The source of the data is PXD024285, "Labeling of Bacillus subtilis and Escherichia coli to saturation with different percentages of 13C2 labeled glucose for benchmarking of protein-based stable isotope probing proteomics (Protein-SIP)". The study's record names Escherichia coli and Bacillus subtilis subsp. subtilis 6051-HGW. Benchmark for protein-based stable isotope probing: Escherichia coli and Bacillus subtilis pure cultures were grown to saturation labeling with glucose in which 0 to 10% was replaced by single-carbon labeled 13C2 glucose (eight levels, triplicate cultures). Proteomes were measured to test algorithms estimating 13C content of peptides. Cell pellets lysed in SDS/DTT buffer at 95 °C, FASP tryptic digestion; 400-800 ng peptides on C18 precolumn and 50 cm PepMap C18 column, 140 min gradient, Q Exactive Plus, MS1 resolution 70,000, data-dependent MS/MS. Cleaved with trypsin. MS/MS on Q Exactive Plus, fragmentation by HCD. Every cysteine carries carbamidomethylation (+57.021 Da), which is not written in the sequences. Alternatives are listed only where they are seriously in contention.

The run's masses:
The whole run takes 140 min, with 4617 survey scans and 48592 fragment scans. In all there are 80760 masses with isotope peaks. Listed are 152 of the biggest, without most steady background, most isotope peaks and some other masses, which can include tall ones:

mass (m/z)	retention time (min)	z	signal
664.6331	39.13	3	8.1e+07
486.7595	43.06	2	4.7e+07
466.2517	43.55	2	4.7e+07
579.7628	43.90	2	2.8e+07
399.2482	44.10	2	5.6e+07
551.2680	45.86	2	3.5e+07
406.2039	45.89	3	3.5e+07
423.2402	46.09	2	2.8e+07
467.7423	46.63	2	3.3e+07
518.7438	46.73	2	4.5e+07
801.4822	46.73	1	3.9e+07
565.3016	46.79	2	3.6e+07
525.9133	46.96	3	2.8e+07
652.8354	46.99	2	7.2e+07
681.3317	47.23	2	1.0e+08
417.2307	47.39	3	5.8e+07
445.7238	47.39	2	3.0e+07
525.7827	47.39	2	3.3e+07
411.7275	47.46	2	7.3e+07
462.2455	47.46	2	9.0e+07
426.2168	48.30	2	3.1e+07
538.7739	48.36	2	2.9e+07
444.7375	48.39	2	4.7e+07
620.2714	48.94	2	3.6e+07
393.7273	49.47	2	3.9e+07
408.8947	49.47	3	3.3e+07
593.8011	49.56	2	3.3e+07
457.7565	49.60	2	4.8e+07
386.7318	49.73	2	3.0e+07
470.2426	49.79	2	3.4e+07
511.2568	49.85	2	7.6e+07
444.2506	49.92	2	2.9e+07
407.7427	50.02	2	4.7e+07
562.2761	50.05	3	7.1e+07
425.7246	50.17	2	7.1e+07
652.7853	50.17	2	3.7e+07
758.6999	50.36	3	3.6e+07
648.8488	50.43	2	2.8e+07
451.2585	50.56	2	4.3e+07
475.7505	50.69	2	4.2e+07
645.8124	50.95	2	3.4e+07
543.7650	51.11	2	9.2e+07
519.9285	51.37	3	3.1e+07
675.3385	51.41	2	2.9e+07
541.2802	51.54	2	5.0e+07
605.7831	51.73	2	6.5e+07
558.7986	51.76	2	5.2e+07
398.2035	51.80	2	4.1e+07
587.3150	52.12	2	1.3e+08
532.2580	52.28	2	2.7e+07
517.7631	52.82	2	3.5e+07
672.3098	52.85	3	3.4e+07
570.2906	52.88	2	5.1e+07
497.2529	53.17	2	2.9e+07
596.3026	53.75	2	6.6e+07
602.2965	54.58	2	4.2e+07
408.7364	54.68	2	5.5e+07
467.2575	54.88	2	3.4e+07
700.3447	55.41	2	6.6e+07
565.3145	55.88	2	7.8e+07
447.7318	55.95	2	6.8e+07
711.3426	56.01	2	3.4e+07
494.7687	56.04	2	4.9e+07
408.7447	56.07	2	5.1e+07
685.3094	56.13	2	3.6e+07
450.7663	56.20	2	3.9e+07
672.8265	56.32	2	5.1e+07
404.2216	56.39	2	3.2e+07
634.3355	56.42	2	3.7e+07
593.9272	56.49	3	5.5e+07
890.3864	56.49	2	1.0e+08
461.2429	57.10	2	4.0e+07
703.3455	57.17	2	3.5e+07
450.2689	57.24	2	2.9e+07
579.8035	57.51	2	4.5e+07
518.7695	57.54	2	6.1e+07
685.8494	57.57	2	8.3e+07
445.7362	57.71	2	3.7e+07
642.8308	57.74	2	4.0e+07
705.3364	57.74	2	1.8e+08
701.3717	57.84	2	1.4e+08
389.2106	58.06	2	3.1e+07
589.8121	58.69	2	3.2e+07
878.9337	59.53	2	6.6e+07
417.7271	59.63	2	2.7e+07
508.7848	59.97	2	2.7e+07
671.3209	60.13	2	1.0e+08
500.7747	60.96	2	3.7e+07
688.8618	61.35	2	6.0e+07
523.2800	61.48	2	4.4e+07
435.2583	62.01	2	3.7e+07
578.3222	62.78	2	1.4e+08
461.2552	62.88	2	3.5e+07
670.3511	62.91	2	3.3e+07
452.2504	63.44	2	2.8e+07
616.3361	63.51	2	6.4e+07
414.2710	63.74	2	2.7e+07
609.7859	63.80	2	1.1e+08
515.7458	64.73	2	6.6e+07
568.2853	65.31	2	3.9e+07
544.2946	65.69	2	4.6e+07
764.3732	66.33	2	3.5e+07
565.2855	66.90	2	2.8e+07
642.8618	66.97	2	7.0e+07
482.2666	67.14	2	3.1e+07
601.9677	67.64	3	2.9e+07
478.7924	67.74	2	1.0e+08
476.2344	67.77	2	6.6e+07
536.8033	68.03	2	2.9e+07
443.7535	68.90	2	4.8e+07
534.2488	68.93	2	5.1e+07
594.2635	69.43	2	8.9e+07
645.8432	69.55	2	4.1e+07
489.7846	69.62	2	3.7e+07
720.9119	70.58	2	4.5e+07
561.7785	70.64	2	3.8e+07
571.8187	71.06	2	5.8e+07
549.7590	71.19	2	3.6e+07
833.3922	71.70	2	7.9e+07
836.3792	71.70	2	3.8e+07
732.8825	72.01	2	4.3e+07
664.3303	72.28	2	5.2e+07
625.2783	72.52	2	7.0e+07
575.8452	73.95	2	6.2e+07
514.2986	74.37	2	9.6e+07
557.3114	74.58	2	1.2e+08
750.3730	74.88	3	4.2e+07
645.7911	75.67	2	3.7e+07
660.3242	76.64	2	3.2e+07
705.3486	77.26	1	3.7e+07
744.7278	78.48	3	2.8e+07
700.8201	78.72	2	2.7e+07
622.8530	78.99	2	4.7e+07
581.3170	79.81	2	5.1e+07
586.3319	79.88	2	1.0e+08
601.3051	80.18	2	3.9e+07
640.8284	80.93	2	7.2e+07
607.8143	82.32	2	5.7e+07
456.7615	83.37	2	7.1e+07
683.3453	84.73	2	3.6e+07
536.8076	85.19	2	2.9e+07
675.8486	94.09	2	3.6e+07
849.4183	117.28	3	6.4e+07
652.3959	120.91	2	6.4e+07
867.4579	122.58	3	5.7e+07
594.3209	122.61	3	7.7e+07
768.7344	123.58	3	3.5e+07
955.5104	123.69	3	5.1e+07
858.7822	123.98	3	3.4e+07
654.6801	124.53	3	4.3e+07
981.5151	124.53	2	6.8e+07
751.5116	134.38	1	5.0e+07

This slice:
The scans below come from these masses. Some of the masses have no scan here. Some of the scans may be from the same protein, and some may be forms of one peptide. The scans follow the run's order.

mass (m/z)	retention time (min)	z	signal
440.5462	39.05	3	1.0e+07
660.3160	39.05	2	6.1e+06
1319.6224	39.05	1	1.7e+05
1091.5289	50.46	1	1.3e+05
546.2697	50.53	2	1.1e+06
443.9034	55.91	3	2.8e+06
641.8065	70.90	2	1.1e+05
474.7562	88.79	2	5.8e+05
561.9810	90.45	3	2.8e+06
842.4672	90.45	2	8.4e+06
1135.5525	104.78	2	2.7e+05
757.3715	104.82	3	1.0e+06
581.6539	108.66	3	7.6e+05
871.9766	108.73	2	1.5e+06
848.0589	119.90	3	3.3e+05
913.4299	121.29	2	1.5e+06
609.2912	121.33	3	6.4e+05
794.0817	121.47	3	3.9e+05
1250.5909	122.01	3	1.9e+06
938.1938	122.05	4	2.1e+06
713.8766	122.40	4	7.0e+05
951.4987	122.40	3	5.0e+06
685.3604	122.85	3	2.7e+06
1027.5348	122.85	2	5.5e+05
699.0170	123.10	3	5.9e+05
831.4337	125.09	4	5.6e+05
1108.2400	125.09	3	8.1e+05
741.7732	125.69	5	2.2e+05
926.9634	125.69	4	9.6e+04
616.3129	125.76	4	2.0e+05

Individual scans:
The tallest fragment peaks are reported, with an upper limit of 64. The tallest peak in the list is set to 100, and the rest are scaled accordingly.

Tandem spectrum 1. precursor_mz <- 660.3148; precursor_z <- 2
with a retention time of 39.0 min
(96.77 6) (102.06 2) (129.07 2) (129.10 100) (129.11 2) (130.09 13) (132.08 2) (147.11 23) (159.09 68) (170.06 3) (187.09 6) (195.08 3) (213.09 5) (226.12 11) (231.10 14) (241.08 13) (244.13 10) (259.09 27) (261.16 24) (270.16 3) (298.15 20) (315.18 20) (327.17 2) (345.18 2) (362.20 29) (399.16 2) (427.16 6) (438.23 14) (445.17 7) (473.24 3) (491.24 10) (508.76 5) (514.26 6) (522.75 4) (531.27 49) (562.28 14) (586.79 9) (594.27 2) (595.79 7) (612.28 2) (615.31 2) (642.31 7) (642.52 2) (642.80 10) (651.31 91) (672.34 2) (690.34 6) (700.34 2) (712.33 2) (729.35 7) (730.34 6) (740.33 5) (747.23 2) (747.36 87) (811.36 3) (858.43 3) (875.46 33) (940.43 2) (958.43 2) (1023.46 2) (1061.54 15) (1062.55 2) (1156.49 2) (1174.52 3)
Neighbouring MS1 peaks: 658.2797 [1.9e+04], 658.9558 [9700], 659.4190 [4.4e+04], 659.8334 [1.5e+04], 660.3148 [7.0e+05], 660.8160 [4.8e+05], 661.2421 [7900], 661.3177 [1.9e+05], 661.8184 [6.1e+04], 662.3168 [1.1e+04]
Fragment annotation: 147.11 = y_1 +K, 261.16 = y_2 +N, 362.20 = y_3 +T, 491.24 = y_4 +E, 562.28 = y_5 +A, 690.34 = y_6 +Q, 747.36 = y_7 +G, 875.46 = y_8 +K, 438.23 = y_8 2+, 1061.54 = y_9 +W, 531.27 = y_9 2+, 595.79 = y_10 2+ +E, 259.09 = b_2 +EE, 445.17 = b_3 +W, 958.43 = b_8, 129.10 = y_1-H2O, 130.09 = y_1-NH3, 244.13 = y_2-NH3, 345.18 = y_3-NH3, 473.24 = y_4-H2O, 672.34 = y_6-H2O, 729.35 = y_7-H2O, 858.43 = y_8-NH3, 522.75 = y_9-NH3 2+, 586.79 = y_10-H2O 2+, 241.08 = b_2-H2O, 427.16 = b_3-H2O, 612.28 = b_5-H2O, 740.33 = b_6-H2O, 1156.49 = b_10-NH3, 102.06 = a_1, 231.10 = a_2, 651.31 = prec-H2O 2+, 315.18 = internal WK, 159.09 = W immonium
Best match: EEWKGQAETNK - 0.99

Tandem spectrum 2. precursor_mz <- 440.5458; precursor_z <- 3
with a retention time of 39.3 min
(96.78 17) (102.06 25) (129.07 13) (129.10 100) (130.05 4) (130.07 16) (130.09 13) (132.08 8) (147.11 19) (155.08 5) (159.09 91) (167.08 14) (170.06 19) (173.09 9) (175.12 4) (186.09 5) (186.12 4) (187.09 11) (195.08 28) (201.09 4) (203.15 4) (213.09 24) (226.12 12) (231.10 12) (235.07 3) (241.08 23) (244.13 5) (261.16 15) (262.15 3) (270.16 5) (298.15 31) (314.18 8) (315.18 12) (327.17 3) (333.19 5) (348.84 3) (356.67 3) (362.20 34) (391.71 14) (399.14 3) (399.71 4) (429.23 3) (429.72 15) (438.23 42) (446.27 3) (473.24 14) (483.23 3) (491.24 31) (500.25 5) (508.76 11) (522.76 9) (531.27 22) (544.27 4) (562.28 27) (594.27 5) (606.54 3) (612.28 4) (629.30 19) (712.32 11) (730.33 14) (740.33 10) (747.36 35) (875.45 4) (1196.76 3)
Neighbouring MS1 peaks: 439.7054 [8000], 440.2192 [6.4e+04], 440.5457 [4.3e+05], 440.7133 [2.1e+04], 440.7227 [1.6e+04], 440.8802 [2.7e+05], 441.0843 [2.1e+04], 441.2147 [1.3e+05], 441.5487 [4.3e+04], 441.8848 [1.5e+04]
The same neutral mass as scan 1, in a different charge state and at about the same time. Recurring here: scan 1's y_2, y_3, y_4, y_5, y_7, y_8, y_8 2+ and y_9 2+.
Fragment annotation: 147.11 = y_1 +K, 261.16 = y_2 +N, 362.20 = y_3 +T, 491.24 = y_4 +E, 562.28 = y_5 +A, 747.36 = y_7 +GQ, 875.45 = y_8 +K, 438.23 = y_8 2+, 531.27 = y_9 2+ +W, 129.10 = y_1-H2O, 130.09 = y_1-NH3, 244.13 = y_2-NH3, 173.09 = y_3-NH3 2+, 473.24 = y_4-H2O, 544.27 = y_5-H2O, 730.33 = y_7-NH3, 429.23 = y_8-H2O 2+, 429.72 = y_8-NH3 2+, 522.76 = y_9-NH3 2+, 241.08 = b_2-H2O, 612.28 = b_5-H2O, 740.33 = b_6-H2O, 102.06 = a_1, 231.10 = a_2, 186.09 = internal GQ, 186.12 = internal KG, 201.09 = internal AE, 314.18 = internal KGQ, 315.18 = internal WK, 159.09 = W immonium
Best match: EEWKGQAETNK - 0.99

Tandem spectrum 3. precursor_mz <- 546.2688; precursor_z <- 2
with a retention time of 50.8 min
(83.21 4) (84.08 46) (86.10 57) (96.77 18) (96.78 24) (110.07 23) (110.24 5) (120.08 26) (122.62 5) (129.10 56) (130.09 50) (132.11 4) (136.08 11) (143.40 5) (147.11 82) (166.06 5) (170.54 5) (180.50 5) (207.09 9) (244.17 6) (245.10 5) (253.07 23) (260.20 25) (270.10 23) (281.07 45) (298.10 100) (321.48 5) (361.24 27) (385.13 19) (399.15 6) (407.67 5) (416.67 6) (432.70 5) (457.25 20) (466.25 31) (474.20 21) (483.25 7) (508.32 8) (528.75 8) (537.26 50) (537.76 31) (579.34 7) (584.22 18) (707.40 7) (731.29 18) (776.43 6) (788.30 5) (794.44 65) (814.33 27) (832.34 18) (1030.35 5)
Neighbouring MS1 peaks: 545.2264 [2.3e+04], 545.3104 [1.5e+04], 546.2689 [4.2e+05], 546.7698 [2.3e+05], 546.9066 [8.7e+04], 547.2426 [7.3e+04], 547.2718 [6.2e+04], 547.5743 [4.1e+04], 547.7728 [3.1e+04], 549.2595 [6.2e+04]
Fragment annotation: 147.11 = y_1 +K, 260.20 = y_2 +I, 361.24 = y_3 +T, 508.32 = y_4 +F, 579.34 = y_5 +A, 707.40 = y_6 +Q, 794.44 = y_7 +S, 466.25 = y_8 2+ +H, 298.10 = b_2 +CH, 385.13 = b_3 +S, 584.22 = b_5 +QA, 731.29 = b_6 +F, 832.34 = b_7 +T, 416.67 = b_7 2+, 129.10 = y_1-H2O, 130.09 = y_1-NH3, 776.43 = y_7-H2O, 457.25 = y_8-H2O 2+, 814.33 = b_7-H2O, 407.67 = b_7-H2O 2+, 270.10 = a_2, 537.26 = prec-H2O 2+, 537.76 = prec-NH3 2+, 84.08 = K-NH3 immonium, 86.10 = L/I immonium, 110.07 = H immonium, 120.08 = F immonium
Best match: CHSQAFTIK - 0.99

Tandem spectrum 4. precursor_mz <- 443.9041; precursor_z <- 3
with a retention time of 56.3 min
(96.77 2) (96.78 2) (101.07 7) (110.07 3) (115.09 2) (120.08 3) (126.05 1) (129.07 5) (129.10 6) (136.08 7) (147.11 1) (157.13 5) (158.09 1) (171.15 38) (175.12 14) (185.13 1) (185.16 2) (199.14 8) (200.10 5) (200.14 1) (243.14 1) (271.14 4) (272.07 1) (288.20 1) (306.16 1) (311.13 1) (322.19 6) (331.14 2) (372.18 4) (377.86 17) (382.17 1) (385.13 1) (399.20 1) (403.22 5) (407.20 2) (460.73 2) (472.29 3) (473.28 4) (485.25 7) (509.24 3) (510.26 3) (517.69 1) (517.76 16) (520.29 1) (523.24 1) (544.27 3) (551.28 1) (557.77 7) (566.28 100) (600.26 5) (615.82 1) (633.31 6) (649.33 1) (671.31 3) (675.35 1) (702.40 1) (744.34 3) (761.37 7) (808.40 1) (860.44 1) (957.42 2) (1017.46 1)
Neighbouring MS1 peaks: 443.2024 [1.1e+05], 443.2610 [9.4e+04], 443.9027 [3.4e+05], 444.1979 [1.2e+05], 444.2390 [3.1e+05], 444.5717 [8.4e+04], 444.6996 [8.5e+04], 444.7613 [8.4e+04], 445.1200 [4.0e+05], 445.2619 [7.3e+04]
Fragment annotation: 175.12 = y_1 +R, 306.16 = y_2 +M, 407.20 = y_3 +T, 520.29 = y_4 +I, 649.33 = y_5 +E, 403.22 = y_6 2+ +R, 460.73 = y_7 2+ +D, 517.76 = y_8 2+ +N, 566.28 = y_9 2+ +P, 377.86 = y_9 3+, 615.82 = y_10 2+ +V, 199.14 = b_2 +VV, 158.09 = y_1-NH3, 509.24 = y_8-NH3 2+, 557.77 = y_9-NH3 2+, 171.15 = a_2
Best match: VVPNDREITMR - 0.99
Probably co-isolated: GAAAQAVQCANIR (3+, m/z 443.89): 129.07 = b_2, 200.10 = b_3, 271.14 = b_4, 288.20 = y_2, 399.20 = b_5, 473.28 = y_4, 633.31 = y_5, 761.37 = y_6, 860.44 = y_7

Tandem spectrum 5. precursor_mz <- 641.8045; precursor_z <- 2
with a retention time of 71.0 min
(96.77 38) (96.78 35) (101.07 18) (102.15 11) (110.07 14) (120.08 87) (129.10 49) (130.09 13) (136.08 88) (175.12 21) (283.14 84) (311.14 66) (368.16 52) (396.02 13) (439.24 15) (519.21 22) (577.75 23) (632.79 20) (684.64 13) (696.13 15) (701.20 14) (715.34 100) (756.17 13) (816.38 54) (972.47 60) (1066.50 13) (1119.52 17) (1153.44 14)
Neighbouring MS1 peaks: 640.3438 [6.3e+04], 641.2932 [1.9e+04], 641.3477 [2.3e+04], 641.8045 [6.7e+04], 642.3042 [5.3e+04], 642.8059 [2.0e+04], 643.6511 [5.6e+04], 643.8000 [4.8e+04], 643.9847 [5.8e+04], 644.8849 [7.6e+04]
Fragment annotation: 175.12 = y_1 +R, 715.34 = y_7, 816.38 = y_8 +T, 972.47 = y_10 +GV, 311.14 = b_2 +YF, 368.16 = b_3 +G, 283.14 = a_2, 120.08 = F immonium, 136.08 = Y immonium
Best match: YFGVTPGEDAAR - 0.90

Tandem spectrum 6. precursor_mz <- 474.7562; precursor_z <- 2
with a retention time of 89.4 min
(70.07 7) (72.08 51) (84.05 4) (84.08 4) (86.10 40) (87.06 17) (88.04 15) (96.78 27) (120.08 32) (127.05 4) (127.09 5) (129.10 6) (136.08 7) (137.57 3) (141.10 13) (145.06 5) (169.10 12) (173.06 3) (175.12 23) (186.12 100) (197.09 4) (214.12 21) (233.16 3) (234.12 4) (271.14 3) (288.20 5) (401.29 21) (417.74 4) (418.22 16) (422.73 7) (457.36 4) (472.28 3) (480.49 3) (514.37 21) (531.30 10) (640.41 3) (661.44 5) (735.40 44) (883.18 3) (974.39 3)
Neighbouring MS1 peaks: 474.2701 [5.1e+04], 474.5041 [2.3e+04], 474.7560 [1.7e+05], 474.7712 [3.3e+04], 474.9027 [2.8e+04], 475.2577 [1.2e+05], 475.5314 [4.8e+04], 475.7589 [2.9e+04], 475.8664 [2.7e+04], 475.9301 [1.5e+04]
Fragment annotation: 175.12 = y_1 +R, 418.22 = y_3 +GW, 531.30 = y_4 +I, 735.40 = y_6 +GF, 214.12 = b_2 +NV, 271.14 = b_3 +G, 197.09 = b_2-NH3, 87.06 = a_1, 186.12 = a_2, 72.08 = V immonium, 86.10 = L/I immonium, 120.08 = F immonium
Best match: NVGFIGWR - 0.99

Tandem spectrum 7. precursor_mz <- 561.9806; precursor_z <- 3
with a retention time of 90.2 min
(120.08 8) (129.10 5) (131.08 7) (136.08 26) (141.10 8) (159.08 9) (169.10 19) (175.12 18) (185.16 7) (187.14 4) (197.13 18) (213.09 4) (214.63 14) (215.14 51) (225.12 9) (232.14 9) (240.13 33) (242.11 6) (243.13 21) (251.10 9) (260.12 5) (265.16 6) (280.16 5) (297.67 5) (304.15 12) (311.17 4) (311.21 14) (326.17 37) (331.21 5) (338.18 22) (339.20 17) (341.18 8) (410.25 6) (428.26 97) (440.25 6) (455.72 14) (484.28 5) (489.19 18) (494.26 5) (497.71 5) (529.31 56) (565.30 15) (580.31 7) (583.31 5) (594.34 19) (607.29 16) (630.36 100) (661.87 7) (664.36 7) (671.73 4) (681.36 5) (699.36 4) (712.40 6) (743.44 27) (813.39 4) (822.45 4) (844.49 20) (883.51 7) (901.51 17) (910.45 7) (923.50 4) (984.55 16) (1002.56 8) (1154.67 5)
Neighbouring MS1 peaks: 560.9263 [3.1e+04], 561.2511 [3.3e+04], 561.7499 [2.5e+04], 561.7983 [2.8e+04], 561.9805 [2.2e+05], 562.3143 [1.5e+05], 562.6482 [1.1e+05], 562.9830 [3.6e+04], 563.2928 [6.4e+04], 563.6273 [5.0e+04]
Fragment annotation: 175.12 = y_1 +R, 232.14 = y_2 +G, 331.21 = y_3 +V, 428.26 = y_4 +P, 214.63 = y_4 2+, 529.31 = y_5 +T, 265.16 = y_5 2+, 630.36 = y_6 +T, 743.44 = y_7 +L, 844.49 = y_8 +T, 901.51 = y_9 +G, 1002.56 = y_10 +T, 243.13 = b_2 +EL, 583.31 = b_6, 410.25 = y_4-H2O, 883.51 = y_9-H2O, 984.55 = y_10-H2O, 661.87 = y_14-H2O 2+, 712.40 = y_15-H2O 2+, 225.12 = b_2-H2O, 326.17 = b_3-H2O, 494.26 = b_5-H2O, 565.30 = b_6-H2O, 664.36 = b_7-H2O, 215.14 = a_2, 131.08 = internal TG-CO, 141.10 = internal PA-CO, 159.08 = internal TG, 169.10 = internal PA, 197.13 = internal PV, 240.13 = internal PAA, 242.11 = internal TGT-H2O, 260.12 = internal TGT, 339.20 = internal PAAV, 341.18 = internal TPAA, 440.25 = internal PAAVT
Best match: ELTPAAVTGTLTTPVGR - 0.99

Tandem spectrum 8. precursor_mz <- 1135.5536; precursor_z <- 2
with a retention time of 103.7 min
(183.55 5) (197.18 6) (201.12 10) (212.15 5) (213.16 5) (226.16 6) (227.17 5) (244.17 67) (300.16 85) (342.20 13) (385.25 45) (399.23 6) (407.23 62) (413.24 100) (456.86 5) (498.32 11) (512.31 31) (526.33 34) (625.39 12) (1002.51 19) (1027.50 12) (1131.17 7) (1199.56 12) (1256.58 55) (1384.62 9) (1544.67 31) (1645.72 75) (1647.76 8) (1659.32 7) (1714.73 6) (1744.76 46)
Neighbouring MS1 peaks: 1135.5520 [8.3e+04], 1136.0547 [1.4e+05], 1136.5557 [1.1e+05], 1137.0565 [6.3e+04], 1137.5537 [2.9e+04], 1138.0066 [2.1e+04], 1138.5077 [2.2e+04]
Fragment annotation: 244.17 = y_2 +PK, 407.23 = y_3 +Y, 1027.50 = y_8, 1199.56 = y_10 +GD, 1256.58 = y_11 +G, 1384.62 = y_12 +Q, 1544.67 = y_13 +C, 1645.72 = y_14 +T, 1744.76 = y_15 +V, 300.16 = b_3 +ALD, 413.24 = b_4 +I, 526.33 = b_5 +I, 625.39 = b_6 +V, 226.16 = y_2-H2O, 385.25 = a_4, 201.12 = internal VT, 213.16 = internal IV, 342.20 = internal LDI
Best match: ALDIIVTCQGGDYTNEIYPK - 0.99

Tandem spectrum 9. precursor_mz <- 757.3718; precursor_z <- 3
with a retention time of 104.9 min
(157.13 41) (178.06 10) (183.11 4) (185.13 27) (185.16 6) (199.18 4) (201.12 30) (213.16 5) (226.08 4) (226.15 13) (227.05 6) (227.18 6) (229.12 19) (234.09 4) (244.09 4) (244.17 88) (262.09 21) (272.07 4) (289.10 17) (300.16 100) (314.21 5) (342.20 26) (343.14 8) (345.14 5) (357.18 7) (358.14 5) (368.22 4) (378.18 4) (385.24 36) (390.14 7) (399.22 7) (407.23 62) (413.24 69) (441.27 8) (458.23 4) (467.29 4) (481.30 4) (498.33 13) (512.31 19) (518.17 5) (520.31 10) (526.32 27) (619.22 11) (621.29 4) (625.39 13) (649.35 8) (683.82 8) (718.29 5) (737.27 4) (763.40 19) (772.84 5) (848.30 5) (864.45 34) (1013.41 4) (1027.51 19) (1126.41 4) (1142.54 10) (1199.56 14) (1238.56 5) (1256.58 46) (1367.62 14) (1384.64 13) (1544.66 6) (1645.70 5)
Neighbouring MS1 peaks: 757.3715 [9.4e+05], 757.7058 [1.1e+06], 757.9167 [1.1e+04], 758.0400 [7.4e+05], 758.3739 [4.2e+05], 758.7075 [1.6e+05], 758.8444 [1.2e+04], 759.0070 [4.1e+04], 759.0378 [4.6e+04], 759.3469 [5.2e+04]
Same neutral mass as scan 8, at another charge. Shared peaks include that scan's b_6, y_2, y_3, y_8, y_10, y_11, y_12 and y_13.
Fragment annotation: 244.17 = y_2 +PK, 407.23 = y_3 +Y, 520.31 = y_4 +I, 649.35 = y_5 +E, 763.40 = y_6 +N, 864.45 = y_7 +T, 1027.51 = y_8 +Y, 1142.54 = y_9 +D, 1199.56 = y_10 +G, 1256.58 = y_11 +G, 1384.64 = y_12 +Q, 1544.66 = y_13 +C, 772.84 = y_13 2+, 185.13 = b_2 +AL, 300.16 = b_3 +D, 413.24 = b_4 +I, 526.32 = b_5 +I, 625.39 = b_6 +V, 226.15 = y_2-H2O, 1238.56 = y_11-H2O, 1367.62 = y_12-NH3, 683.82 = y_12-H2O 2+, 157.13 = a_2, 385.24 = a_4, 498.33 = a_5, 183.11 = internal VT-H2O, 185.16 = internal IV-CO, 199.18 = internal II-CO, 201.12 = internal VT, 213.16 = internal IV, 226.08 = internal NE-H2O, 227.18 = internal II, 229.12 = internal LD, 234.09 = internal TC-CO, 244.09 = internal NE, 262.09 = internal TC, 289.10 = internal CQ, 314.21 = internal IVT, 342.20 = internal LDI, 345.14 = internal TNE, 357.18 = internal NEI, 358.14 = internal QGGD, 390.14 = internal TCQ, 441.27 = internal DIIV, 458.23 = internal TNEI
Best match: ALDIIVTCQGGDYTNEIYPK - 0.99

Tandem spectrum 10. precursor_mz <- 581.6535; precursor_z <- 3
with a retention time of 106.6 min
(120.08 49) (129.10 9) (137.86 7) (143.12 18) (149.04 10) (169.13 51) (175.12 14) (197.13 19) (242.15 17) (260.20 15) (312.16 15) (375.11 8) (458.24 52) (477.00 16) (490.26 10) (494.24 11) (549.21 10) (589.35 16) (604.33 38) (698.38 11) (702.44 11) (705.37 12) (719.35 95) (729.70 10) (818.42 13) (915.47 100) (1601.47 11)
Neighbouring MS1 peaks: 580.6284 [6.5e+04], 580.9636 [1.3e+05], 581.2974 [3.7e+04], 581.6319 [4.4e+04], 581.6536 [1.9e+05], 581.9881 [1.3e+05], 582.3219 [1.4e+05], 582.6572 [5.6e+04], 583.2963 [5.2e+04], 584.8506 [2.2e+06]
Fragment annotation: 175.12 = y_1 +R, 604.33 = y_5, 719.35 = y_6 +D, 818.42 = y_7 +V, 915.47 = y_8 +P, 458.24 = y_8 2+, 698.38 = b_7-NH3, 169.13 = internal PV-CO, 197.13 = internal PV, 312.16 = internal PVD
Best match: ILNTSSVIPVDGLCVR - 0.90

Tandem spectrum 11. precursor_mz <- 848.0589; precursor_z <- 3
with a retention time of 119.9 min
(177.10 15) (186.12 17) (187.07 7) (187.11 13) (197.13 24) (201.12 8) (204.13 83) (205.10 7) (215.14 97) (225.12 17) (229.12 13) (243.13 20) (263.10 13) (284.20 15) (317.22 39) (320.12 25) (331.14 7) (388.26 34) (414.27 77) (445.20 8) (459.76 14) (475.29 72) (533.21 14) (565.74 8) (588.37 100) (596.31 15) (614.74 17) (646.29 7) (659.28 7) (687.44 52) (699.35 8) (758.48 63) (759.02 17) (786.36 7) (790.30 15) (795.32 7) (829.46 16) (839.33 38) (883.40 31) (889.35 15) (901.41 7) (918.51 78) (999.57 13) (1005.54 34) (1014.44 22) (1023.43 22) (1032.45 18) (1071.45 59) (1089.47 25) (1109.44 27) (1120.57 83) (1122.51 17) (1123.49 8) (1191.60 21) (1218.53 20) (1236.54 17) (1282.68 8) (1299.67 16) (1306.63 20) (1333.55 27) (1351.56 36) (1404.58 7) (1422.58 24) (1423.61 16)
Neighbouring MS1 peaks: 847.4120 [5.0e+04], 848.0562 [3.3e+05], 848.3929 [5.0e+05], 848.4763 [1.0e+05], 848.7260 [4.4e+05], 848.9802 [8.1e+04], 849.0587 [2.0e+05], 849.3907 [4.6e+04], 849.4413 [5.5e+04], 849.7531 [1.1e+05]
Fragment annotation: 204.13 = y_2 +GK, 317.22 = y_3 +I, 388.26 = y_4 +A, 475.29 = y_5 +S, 588.37 = y_6 +L, 687.44 = y_7 +V, 758.48 = y_8 +A, 918.51 = y_9 +C, 459.76 = y_9 2+, 1005.54 = y_10 +S, 1120.57 = y_11 +N[Deamidated], 1191.60 = y_12 +A, 596.31 = y_12 2+, 1306.63 = y_13 +D, 243.13 = b_2 +EI, 699.35 = b_6, 901.41 = b_8 +SD, 1032.45 = b_9 +M, 1089.47 = b_10 +G, 1236.54 = b_11 +F, 1351.56 = b_12 +D, 186.12 = y_2-H2O, 187.11 = y_2-NH3, 225.12 = b_2-H2O, 445.20 = b_4-H2O, 883.40 = b_8-H2O, 1014.44 = b_9-H2O, 1071.45 = b_10-H2O, 1218.53 = b_11-H2O, 1333.55 = b_12-H2O, 1404.58 = b_13-H2O, 215.14 = a_2, 177.10 = internal GF-CO, 187.07 = internal DA, 201.12 = internal LS, 205.10 = internal GF, 263.10 = internal FD, 284.20 = internal AVL, 320.12 = internal GFD, 331.14 = internal CAV
Best match: EIGYVHSDMGFDAN[Deamidated]SCAVLSAIGK - 0.99

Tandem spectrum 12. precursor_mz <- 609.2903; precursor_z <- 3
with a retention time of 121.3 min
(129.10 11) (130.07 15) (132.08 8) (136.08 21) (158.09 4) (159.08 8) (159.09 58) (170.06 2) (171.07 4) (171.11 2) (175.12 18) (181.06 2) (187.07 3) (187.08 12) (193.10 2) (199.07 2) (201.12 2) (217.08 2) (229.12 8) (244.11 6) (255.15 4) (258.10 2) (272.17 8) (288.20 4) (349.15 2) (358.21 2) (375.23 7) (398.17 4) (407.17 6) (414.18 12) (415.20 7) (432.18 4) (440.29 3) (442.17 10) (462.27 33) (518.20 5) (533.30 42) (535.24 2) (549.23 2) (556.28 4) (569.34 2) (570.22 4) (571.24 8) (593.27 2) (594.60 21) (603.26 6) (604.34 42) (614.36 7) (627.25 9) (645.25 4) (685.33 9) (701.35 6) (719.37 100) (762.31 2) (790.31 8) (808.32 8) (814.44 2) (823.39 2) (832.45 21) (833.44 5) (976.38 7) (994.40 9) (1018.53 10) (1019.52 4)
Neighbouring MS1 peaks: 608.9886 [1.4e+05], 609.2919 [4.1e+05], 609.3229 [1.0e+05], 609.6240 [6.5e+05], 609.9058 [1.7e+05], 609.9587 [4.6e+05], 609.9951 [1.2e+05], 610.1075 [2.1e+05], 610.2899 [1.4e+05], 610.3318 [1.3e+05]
Fragment annotation: 175.12 = y_1 +R, 288.20 = y_2 +L, 375.23 = y_3 +S, 462.27 = y_4 +S, 533.30 = y_5 +A, 604.34 = y_6 +A, 719.37 = y_7 +D, 832.45 = y_8 +I, 1018.53 = y_9 +W, 217.08 = b_2 +ES, 645.25 = b_6, 808.32 = b_7 +Y, 994.40 = b_8 +W, 158.09 = y_1-NH3, 358.21 = y_3-NH3, 701.35 = y_7-H2O, 814.44 = y_8-H2O, 199.07 = b_2-H2O, 442.17 = b_4-H2O, 570.22 = b_5-H2O, 627.25 = b_6-H2O, 790.31 = b_7-H2O, 976.38 = b_8-H2O, 159.08 = internal AS, 187.07 = internal DA, 201.12 = internal SL, 229.12 = internal ID, 244.11 = internal GW, 415.20 = internal WID, 136.08 = Y immonium, 159.09 = W immonium
Best match: ESGWQGYWIDAASSLR - 0.99

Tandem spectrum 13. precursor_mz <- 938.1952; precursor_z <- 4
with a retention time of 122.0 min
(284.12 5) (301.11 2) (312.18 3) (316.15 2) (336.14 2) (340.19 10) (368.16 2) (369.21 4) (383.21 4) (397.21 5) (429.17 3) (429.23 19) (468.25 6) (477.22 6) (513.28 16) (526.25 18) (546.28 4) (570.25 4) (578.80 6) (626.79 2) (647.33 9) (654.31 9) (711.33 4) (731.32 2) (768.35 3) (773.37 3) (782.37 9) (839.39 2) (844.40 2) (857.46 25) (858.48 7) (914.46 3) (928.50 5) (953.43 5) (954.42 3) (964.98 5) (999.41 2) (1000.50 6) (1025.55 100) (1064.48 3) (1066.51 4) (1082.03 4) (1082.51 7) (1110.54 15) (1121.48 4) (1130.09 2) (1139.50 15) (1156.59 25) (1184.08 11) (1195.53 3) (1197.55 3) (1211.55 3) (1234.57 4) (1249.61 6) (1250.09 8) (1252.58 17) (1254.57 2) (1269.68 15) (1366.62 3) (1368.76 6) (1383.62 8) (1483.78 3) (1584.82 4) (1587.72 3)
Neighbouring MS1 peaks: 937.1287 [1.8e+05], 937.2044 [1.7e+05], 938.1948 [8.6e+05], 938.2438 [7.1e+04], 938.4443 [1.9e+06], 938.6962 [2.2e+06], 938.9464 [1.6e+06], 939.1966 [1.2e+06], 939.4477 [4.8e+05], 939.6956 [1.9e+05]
Fragment annotation: 312.18 = y_2 +HR, 383.21 = y_3 +A, 546.28 = y_4 +Y, 647.33 = y_5 +T, 857.46 = y_7 +PI, 429.23 = y_7 2+, 928.50 = y_8 +A, 1025.55 = y_9 +P, 513.28 = y_9 2+, 1156.59 = y_10 +M, 578.80 = y_10 2+, 1269.68 = y_11 +L, 1368.76 = y_12 +V, 1483.78 = y_13 +D, 1584.82 = y_14 +T, 914.46 = y_16 2+ +NE, 964.98 = y_17 2+ +T, 1000.50 = y_18 2+ +A, 1082.03 = y_19 2+ +Y, 1110.54 = y_20 2+ +G, 1184.08 = y_21 2+ +F, 284.12 = b_3 +ADP, 397.21 = b_4 +L, 526.25 = b_5 +E, 654.31 = b_6 +Q, 711.33 = b_7 +G, 782.37 = b_8 +A, 839.39 = b_9 +G, 954.42 = b_10 +D, 1139.50 = b_12 +QG, 1252.58 = b_13 +L, 1383.62 = b_14 +M, 1587.72 = b_16 +FG, 1121.48 = b_12-H2O, 1234.57 = b_13-H2O, 369.21 = a_4, 301.11 = internal GDQ, 316.15 = internal TDV, 336.14 = internal MFG, 340.19 = internal PLE, 368.16 = internal FGY, 468.25 = internal PLEQ
Best match: ADPLEQGAGDQGLMFGYATNETDVLMPAPITYAHR - 0.99

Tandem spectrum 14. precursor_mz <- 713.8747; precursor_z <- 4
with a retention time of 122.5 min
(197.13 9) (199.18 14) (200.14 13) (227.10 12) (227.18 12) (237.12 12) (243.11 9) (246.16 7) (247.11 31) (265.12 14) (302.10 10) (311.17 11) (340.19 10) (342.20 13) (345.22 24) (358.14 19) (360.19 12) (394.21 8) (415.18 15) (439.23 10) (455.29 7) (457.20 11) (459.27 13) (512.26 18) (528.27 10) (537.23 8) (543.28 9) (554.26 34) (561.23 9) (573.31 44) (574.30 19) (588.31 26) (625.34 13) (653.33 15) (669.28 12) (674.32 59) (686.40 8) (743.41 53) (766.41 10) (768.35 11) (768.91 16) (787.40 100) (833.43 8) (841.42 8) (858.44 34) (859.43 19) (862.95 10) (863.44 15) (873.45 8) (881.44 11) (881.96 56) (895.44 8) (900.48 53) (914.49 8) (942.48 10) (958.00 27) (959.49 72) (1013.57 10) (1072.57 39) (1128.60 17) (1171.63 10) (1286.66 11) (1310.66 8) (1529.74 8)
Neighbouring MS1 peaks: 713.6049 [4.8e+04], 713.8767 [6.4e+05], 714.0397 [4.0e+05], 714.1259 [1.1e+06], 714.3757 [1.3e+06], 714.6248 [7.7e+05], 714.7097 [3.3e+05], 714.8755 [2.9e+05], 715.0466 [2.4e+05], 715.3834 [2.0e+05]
Fragment annotation: 345.22 = y_3 +GIR, 459.27 = y_4 +N, 573.31 = y_5 +N, 686.40 = y_6 +L, 743.41 = y_7 +G, 858.44 = y_8 +D, 959.49 = y_9 +T, 1072.57 = y_10 +I, 1286.66 = y_12 +DV, 862.95 = y_16 2+, 561.23 = b_5, 674.32 = b_6 +I, 787.40 = b_7 +I, 394.21 = b_7 2+, 900.48 = b_8 +I, 1013.57 = b_9 +L, 1128.60 = b_10 +D, 841.42 = b_15 2+, 881.96 = b_16-H2O 2+, 197.13 = internal PV, 199.18 = internal II-CO, 227.18 = internal II, 243.11 = internal NQ, 302.10 = internal DDA, 311.17 = internal PVN, 342.20 = internal ILD, 358.14 = internal NQD, 415.18 = internal DDAI, 439.23 = internal PVNQ, 455.29 = internal IILD, 457.20 = internal VNQD, 554.26 = internal PVNQD, 653.33 = internal PVNQDV
Best match: MKDDAIIILDPVNQDVITDGLNNGIR - 0.99

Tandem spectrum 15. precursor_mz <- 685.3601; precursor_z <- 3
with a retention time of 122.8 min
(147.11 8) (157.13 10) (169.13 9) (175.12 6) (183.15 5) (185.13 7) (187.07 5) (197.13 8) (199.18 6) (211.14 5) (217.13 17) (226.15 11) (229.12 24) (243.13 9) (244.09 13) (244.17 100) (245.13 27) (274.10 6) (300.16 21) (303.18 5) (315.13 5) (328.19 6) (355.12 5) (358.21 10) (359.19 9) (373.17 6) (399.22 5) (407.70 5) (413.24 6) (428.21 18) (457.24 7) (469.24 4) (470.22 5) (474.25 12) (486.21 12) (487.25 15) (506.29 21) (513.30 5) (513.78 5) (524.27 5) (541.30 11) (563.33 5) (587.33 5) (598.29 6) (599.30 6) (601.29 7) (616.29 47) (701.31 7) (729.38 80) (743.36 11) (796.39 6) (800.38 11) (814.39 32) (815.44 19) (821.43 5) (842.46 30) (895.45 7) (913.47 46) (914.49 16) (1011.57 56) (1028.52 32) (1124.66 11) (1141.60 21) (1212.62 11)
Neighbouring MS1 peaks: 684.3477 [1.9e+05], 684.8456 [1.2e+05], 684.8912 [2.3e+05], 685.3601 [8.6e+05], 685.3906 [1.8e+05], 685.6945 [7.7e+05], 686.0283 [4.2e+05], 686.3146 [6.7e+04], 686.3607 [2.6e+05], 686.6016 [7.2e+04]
Fragment annotation: 147.11 = y_1 +K, 244.17 = y_2 +P, 359.19 = y_3 +D, 487.25 = y_4 +Q, 616.29 = y_5 +E, 729.38 = y_6 +L, 842.46 = y_7 +I, 1028.52 = y_9 +DA, 185.13 = b_2 +IA, 300.16 = b_3 +D, 428.21 = b_4 +Q, 541.30 = b_5 +I, 743.36 = b_7 +SD, 814.39 = b_8 +A, 1212.62 = b_12, 226.15 = y_2-H2O, 469.24 = y_4-H2O, 470.22 = y_4-NH3, 598.29 = y_5-H2O, 524.27 = b_5-NH3, 796.39 = b_8-H2O, 895.45 = b_9-H2O, 157.13 = a_2, 513.30 = a_5, 187.07 = internal AD, 229.12 = internal LD, 243.13 = internal LE, 244.09 = internal DQ, 274.10 = internal SDA, 315.13 = internal ADQ, 328.19 = internal VLD, 373.17 = internal SDAV, 399.22 = internal DAVL, 413.24 = internal LDAI
Best match: IADQISDAVLDAILEQDPK - 0.99

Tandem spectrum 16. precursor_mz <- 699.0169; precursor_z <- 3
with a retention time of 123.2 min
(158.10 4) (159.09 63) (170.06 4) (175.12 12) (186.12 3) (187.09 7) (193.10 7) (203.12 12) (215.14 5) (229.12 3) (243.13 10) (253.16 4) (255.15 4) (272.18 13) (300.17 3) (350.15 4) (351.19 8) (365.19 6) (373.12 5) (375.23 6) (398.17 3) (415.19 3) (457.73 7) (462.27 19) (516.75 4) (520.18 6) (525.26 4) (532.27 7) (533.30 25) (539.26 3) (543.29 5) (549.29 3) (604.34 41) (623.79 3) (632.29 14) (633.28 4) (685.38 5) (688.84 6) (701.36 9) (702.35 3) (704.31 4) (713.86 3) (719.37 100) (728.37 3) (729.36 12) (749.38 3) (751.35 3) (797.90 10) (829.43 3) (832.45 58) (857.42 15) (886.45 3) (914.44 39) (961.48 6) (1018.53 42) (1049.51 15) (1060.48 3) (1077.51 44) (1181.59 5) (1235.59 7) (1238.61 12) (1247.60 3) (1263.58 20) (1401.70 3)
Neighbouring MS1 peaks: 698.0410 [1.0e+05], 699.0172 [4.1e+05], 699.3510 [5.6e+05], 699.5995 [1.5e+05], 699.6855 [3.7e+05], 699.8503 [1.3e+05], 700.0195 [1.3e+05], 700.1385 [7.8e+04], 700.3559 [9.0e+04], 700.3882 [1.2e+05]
Compared with scan 12, the neutral mass is about 269.18 Da heavier. Shared peaks include scan 12's y_1, y_3, y_4, y_5, y_6, y_7, y_8 and y_9. Moved by the same mass: scan 12's b_6 to 914.44 (b_8 here), b_7 to 1077.51 (b_9 here), b_8 to 1263.58 (b_10 here).
Fragment annotation: 175.12 = y_1 +R, 375.23 = y_3 +SL, 462.27 = y_4 +S, 533.30 = y_5 +A, 604.34 = y_6 +A, 719.37 = y_7 +D, 832.45 = y_8 +I, 1018.53 = y_9 +W, 1181.59 = y_10 +Y, 1238.61 = y_11 +G, 543.29 = b_5, 729.36 = b_6 +W, 365.19 = b_6 2+, 857.42 = b_7 +Q, 914.44 = b_8 +G, 457.73 = b_8 2+, 1077.51 = b_9 +Y, 539.26 = b_9 2+, 1263.58 = b_10 +W, 632.29 = b_10 2+, 688.84 = b_11 2+ +I, 701.36 = y_7-H2O, 253.16 = b_2-NH3, 1060.48 = b_9-NH3, 623.79 = b_10-NH3 2+, 829.43 = a_7, 886.45 = a_8, 1049.51 = a_9, 1235.59 = a_10, 229.12 = internal ID, 272.18 = internal WI-CO, 300.17 = internal WI, 350.15 = internal YW, 415.19 = internal WID, 159.09 = W immonium
Best match: LRESGWQGYWIDAASSLR - 0.99

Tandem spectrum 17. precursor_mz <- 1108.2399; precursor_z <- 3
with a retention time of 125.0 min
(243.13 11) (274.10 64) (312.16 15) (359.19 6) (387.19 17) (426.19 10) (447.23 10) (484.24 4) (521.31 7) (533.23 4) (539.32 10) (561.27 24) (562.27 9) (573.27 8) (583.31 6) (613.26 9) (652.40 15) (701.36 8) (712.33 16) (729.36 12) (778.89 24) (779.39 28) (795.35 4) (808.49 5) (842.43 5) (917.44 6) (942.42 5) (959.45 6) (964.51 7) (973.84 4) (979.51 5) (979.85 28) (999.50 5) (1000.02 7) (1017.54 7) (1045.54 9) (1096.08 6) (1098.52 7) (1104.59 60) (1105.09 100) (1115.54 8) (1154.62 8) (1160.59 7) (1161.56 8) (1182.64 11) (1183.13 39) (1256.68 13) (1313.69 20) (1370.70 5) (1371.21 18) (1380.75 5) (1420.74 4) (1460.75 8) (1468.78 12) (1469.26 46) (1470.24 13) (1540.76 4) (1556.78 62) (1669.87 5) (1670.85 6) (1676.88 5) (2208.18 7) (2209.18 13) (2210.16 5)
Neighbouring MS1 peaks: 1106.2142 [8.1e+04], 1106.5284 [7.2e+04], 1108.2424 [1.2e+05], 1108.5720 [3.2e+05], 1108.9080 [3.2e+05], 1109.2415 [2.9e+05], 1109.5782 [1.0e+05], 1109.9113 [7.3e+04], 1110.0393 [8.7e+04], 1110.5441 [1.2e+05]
Fragment annotation: 447.23 = y_4, 561.27 = y_5 +N, 917.44 = y_8 +QLD, 1045.54 = y_9 +K, 1556.78 = y_13, 778.89 = y_13 2+, 1669.87 = y_14 +I, 2208.18 = y_20, 1104.59 = y_20 2+, 1182.64 = y_22 2+ +GV, 1370.70 = y_25 2+ +DNF, 1468.78 = y_27 2+ +PV, 274.10 = b_3 +SGE, 387.19 = b_4 +L, 484.24 = b_5 +P, 583.31 = b_6 +V, 959.45 = b_9 +DNF, 1115.54 = b_11 +GV, 1540.76 = b_16, 1096.08 = y_20-NH3 2+, 795.35 = b_8-NH3, 942.42 = b_9-NH3, 1098.52 = b_11-NH3, 359.19 = a_4, 243.13 = internal EL, 312.16 = internal PVD, 539.32 = internal PLAGSL, 573.27 = internal PVDNF, 779.39 = y_13 2+ isotope, 1105.09 = y_20 2+ isotope, 2209.18 = y_20 isotope
Best match: SGELPVDNFGVPLAGSLIPWIDKQLDNGQSR - 0.90

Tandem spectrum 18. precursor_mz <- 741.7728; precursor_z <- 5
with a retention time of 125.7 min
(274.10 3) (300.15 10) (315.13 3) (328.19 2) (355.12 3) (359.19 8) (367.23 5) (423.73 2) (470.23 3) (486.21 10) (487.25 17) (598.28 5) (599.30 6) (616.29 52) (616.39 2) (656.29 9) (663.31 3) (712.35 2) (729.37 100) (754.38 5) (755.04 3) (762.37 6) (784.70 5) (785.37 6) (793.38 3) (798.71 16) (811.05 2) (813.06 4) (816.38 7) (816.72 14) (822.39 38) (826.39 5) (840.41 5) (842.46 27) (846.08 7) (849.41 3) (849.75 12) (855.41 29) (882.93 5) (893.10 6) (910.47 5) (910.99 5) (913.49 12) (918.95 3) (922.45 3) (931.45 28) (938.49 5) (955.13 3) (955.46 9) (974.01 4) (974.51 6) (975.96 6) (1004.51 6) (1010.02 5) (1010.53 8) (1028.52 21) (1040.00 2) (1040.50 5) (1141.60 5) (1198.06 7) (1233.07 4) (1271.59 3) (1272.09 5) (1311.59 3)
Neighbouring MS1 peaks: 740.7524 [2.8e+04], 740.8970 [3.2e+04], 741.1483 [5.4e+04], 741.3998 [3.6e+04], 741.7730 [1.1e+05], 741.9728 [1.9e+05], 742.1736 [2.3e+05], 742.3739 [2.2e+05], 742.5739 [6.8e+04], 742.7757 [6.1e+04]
Against scan 15, the neutral mass is about 1650.77 Da heavier. The peaks in common include that scan's y_3, y_4, y_5, y_6, y_7 and y_9.
Fragment annotation: 359.19 = y_3 +DPK, 487.25 = y_4 +Q, 616.29 = y_5 +E, 729.37 = y_6 +L, 842.46 = y_7 +I, 913.49 = y_8 +A, 1028.52 = y_9 +D, 1141.60 = y_10 +L, 1040.50 = y_29 3+, 1311.59 = b_12, 656.29 = b_12 2+, 470.23 = b_13 3+ +P, 826.39 = b_15 2+ +DK, 882.93 = b_16 2+ +I, 975.96 = b_18 2+ +AD, 1040.00 = b_19 2+ +Q, 798.71 = b_22 3+ +ISD, 1233.07 = b_23 2+ +A, 822.39 = b_23 3+, 855.41 = b_24 3+ +V, 893.10 = b_25 3+ +L, 931.45 = b_26 3+ +D, 955.13 = b_27 3+ +A, 598.28 = y_5-H2O, 712.35 = y_6-NH3, 1010.53 = y_9-H2O, 274.10 = internal SEG, 300.15 = internal IAD, 315.13 = internal ADQ, 328.19 = internal VLD, 486.21 = internal LEQD
Best match: HLFTSESVSEGHPDKIADQISDAVLDAILEQDPK - 0.90

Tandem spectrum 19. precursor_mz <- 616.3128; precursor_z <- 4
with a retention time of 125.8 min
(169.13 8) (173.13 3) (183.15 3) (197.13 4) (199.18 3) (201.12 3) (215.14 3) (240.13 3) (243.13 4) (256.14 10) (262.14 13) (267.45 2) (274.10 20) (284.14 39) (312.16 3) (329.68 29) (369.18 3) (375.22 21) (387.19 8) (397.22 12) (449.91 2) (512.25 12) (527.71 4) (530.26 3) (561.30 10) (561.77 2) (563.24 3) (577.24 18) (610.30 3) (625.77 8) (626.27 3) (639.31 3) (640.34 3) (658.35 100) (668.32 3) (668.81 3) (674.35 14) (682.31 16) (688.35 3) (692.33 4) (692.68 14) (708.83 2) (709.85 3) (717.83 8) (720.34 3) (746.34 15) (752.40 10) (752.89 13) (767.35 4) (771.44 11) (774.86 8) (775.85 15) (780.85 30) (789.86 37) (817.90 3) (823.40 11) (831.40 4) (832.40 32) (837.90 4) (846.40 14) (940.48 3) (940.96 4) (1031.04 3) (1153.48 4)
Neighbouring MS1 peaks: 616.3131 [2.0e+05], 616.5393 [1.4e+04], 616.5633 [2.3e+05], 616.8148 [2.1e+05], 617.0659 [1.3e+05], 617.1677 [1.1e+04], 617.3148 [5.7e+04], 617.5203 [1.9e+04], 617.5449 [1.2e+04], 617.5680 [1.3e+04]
Fragment annotation: 262.14 = y_2 +DK, 375.22 = y_3 +I, 561.30 = y_4 +W, 658.35 = y_5 +P, 329.68 = y_5 2+, 771.44 = y_6 +I, 940.48 = y_17 2+, 274.10 = b_3 +SGE, 387.19 = b_4 +L, 1153.48 = b_11, 640.34 = y_5-H2O, 369.18 = b_4-H2O, 397.22 = internal IPW, 512.25 = internal PWID
Best match: SGELPVDNFGVPLAGSLIPWIDK with a calcium ion in place of two protons (+37.947 Da) (unlocalised) - 0.40

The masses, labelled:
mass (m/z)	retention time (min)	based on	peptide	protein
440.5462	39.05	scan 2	EEWKGQAETNK	asd
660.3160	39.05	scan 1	EEWKGQAETNK	asd
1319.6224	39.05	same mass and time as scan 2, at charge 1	EEWKGQAETNK	asd
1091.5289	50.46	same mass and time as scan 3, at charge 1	CHSQAFTIK	asd
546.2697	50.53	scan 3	CHSQAFTIK	asd
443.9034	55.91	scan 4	VVPNDREITMR	asd
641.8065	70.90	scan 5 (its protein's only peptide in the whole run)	YFGVTPGEDAAR	yqhC (rests on one peptide)
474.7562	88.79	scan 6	NVGFIGWR	asd
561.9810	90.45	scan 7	ELTPAAVTGTLTTPVGR	asd
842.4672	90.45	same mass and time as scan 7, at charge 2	ELTPAAVTGTLTTPVGR	asd
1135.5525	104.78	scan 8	ALDIIVTCQGGDYTNEIYPK	asd
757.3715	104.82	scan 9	ALDIIVTCQGGDYTNEIYPK	asd
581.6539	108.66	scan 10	ILNTSSVIPVDGLCVR	asd
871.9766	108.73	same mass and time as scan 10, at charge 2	ILNTSSVIPVDGLCVR	asd
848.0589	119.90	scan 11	EIGYVHSDMGFDAN[Deamidated]SCAVLSAIGK	metK
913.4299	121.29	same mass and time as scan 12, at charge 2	ESGWQGYWIDAASSLR	asd
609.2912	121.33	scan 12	ESGWQGYWIDAASSLR	asd
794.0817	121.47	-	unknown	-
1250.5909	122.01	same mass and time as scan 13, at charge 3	ADPLEQGAGDQGLMFGYATNETDVLMPAPITYAHR	metK
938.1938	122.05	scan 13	ADPLEQGAGDQGLMFGYATNETDVLMPAPITYAHR	metK
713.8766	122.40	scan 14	MKDDAIIILDPVNQDVITDGLNNGIR	asd
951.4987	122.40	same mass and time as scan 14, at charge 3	MKDDAIIILDPVNQDVITDGLNNGIR	asd
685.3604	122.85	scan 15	IADQISDAVLDAILEQDPK	metK
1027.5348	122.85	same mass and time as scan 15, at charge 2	IADQISDAVLDAILEQDPK	metK
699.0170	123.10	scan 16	LRESGWQGYWIDAASSLR	asd
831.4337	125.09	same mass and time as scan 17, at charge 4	SGELPVDNFGVPLAGSLIPWIDKQLDNGQSR	asd
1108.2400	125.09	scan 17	SGELPVDNFGVPLAGSLIPWIDKQLDNGQSR	asd
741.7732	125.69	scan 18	HLFTSESVSEGHPDKIADQISDAVLDAILEQDPK	metK
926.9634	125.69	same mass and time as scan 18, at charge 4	HLFTSESVSEGHPDKIADQISDAVLDAILEQDPK	metK
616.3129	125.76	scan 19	SGELPVDNFGVPLAGSLIPWIDK plus a calcium ion in place of two protons (+37.947 Da), site not determined (only a guess)	asd, if the peptide is right

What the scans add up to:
- Scans 1, 2, 3, 4, 6, 7, 8, 9, 10, 12, 14, 16 and 17: 11 peptides of Aspartate-semialdehyde dehydrogenase (asd, P0A9R0). These scans cover residues 3-10, 65-128, 210-267, 273-281 and 304-331 of its 367 residues. Scan 19 may belong here too.
- Scans 11, 13, 15 and 18: 4 peptides of S-adenosylmethionine synthase (metK, P0A819). These scans cover residues 4-37, 75-98 and 110-144 of its 384 residues.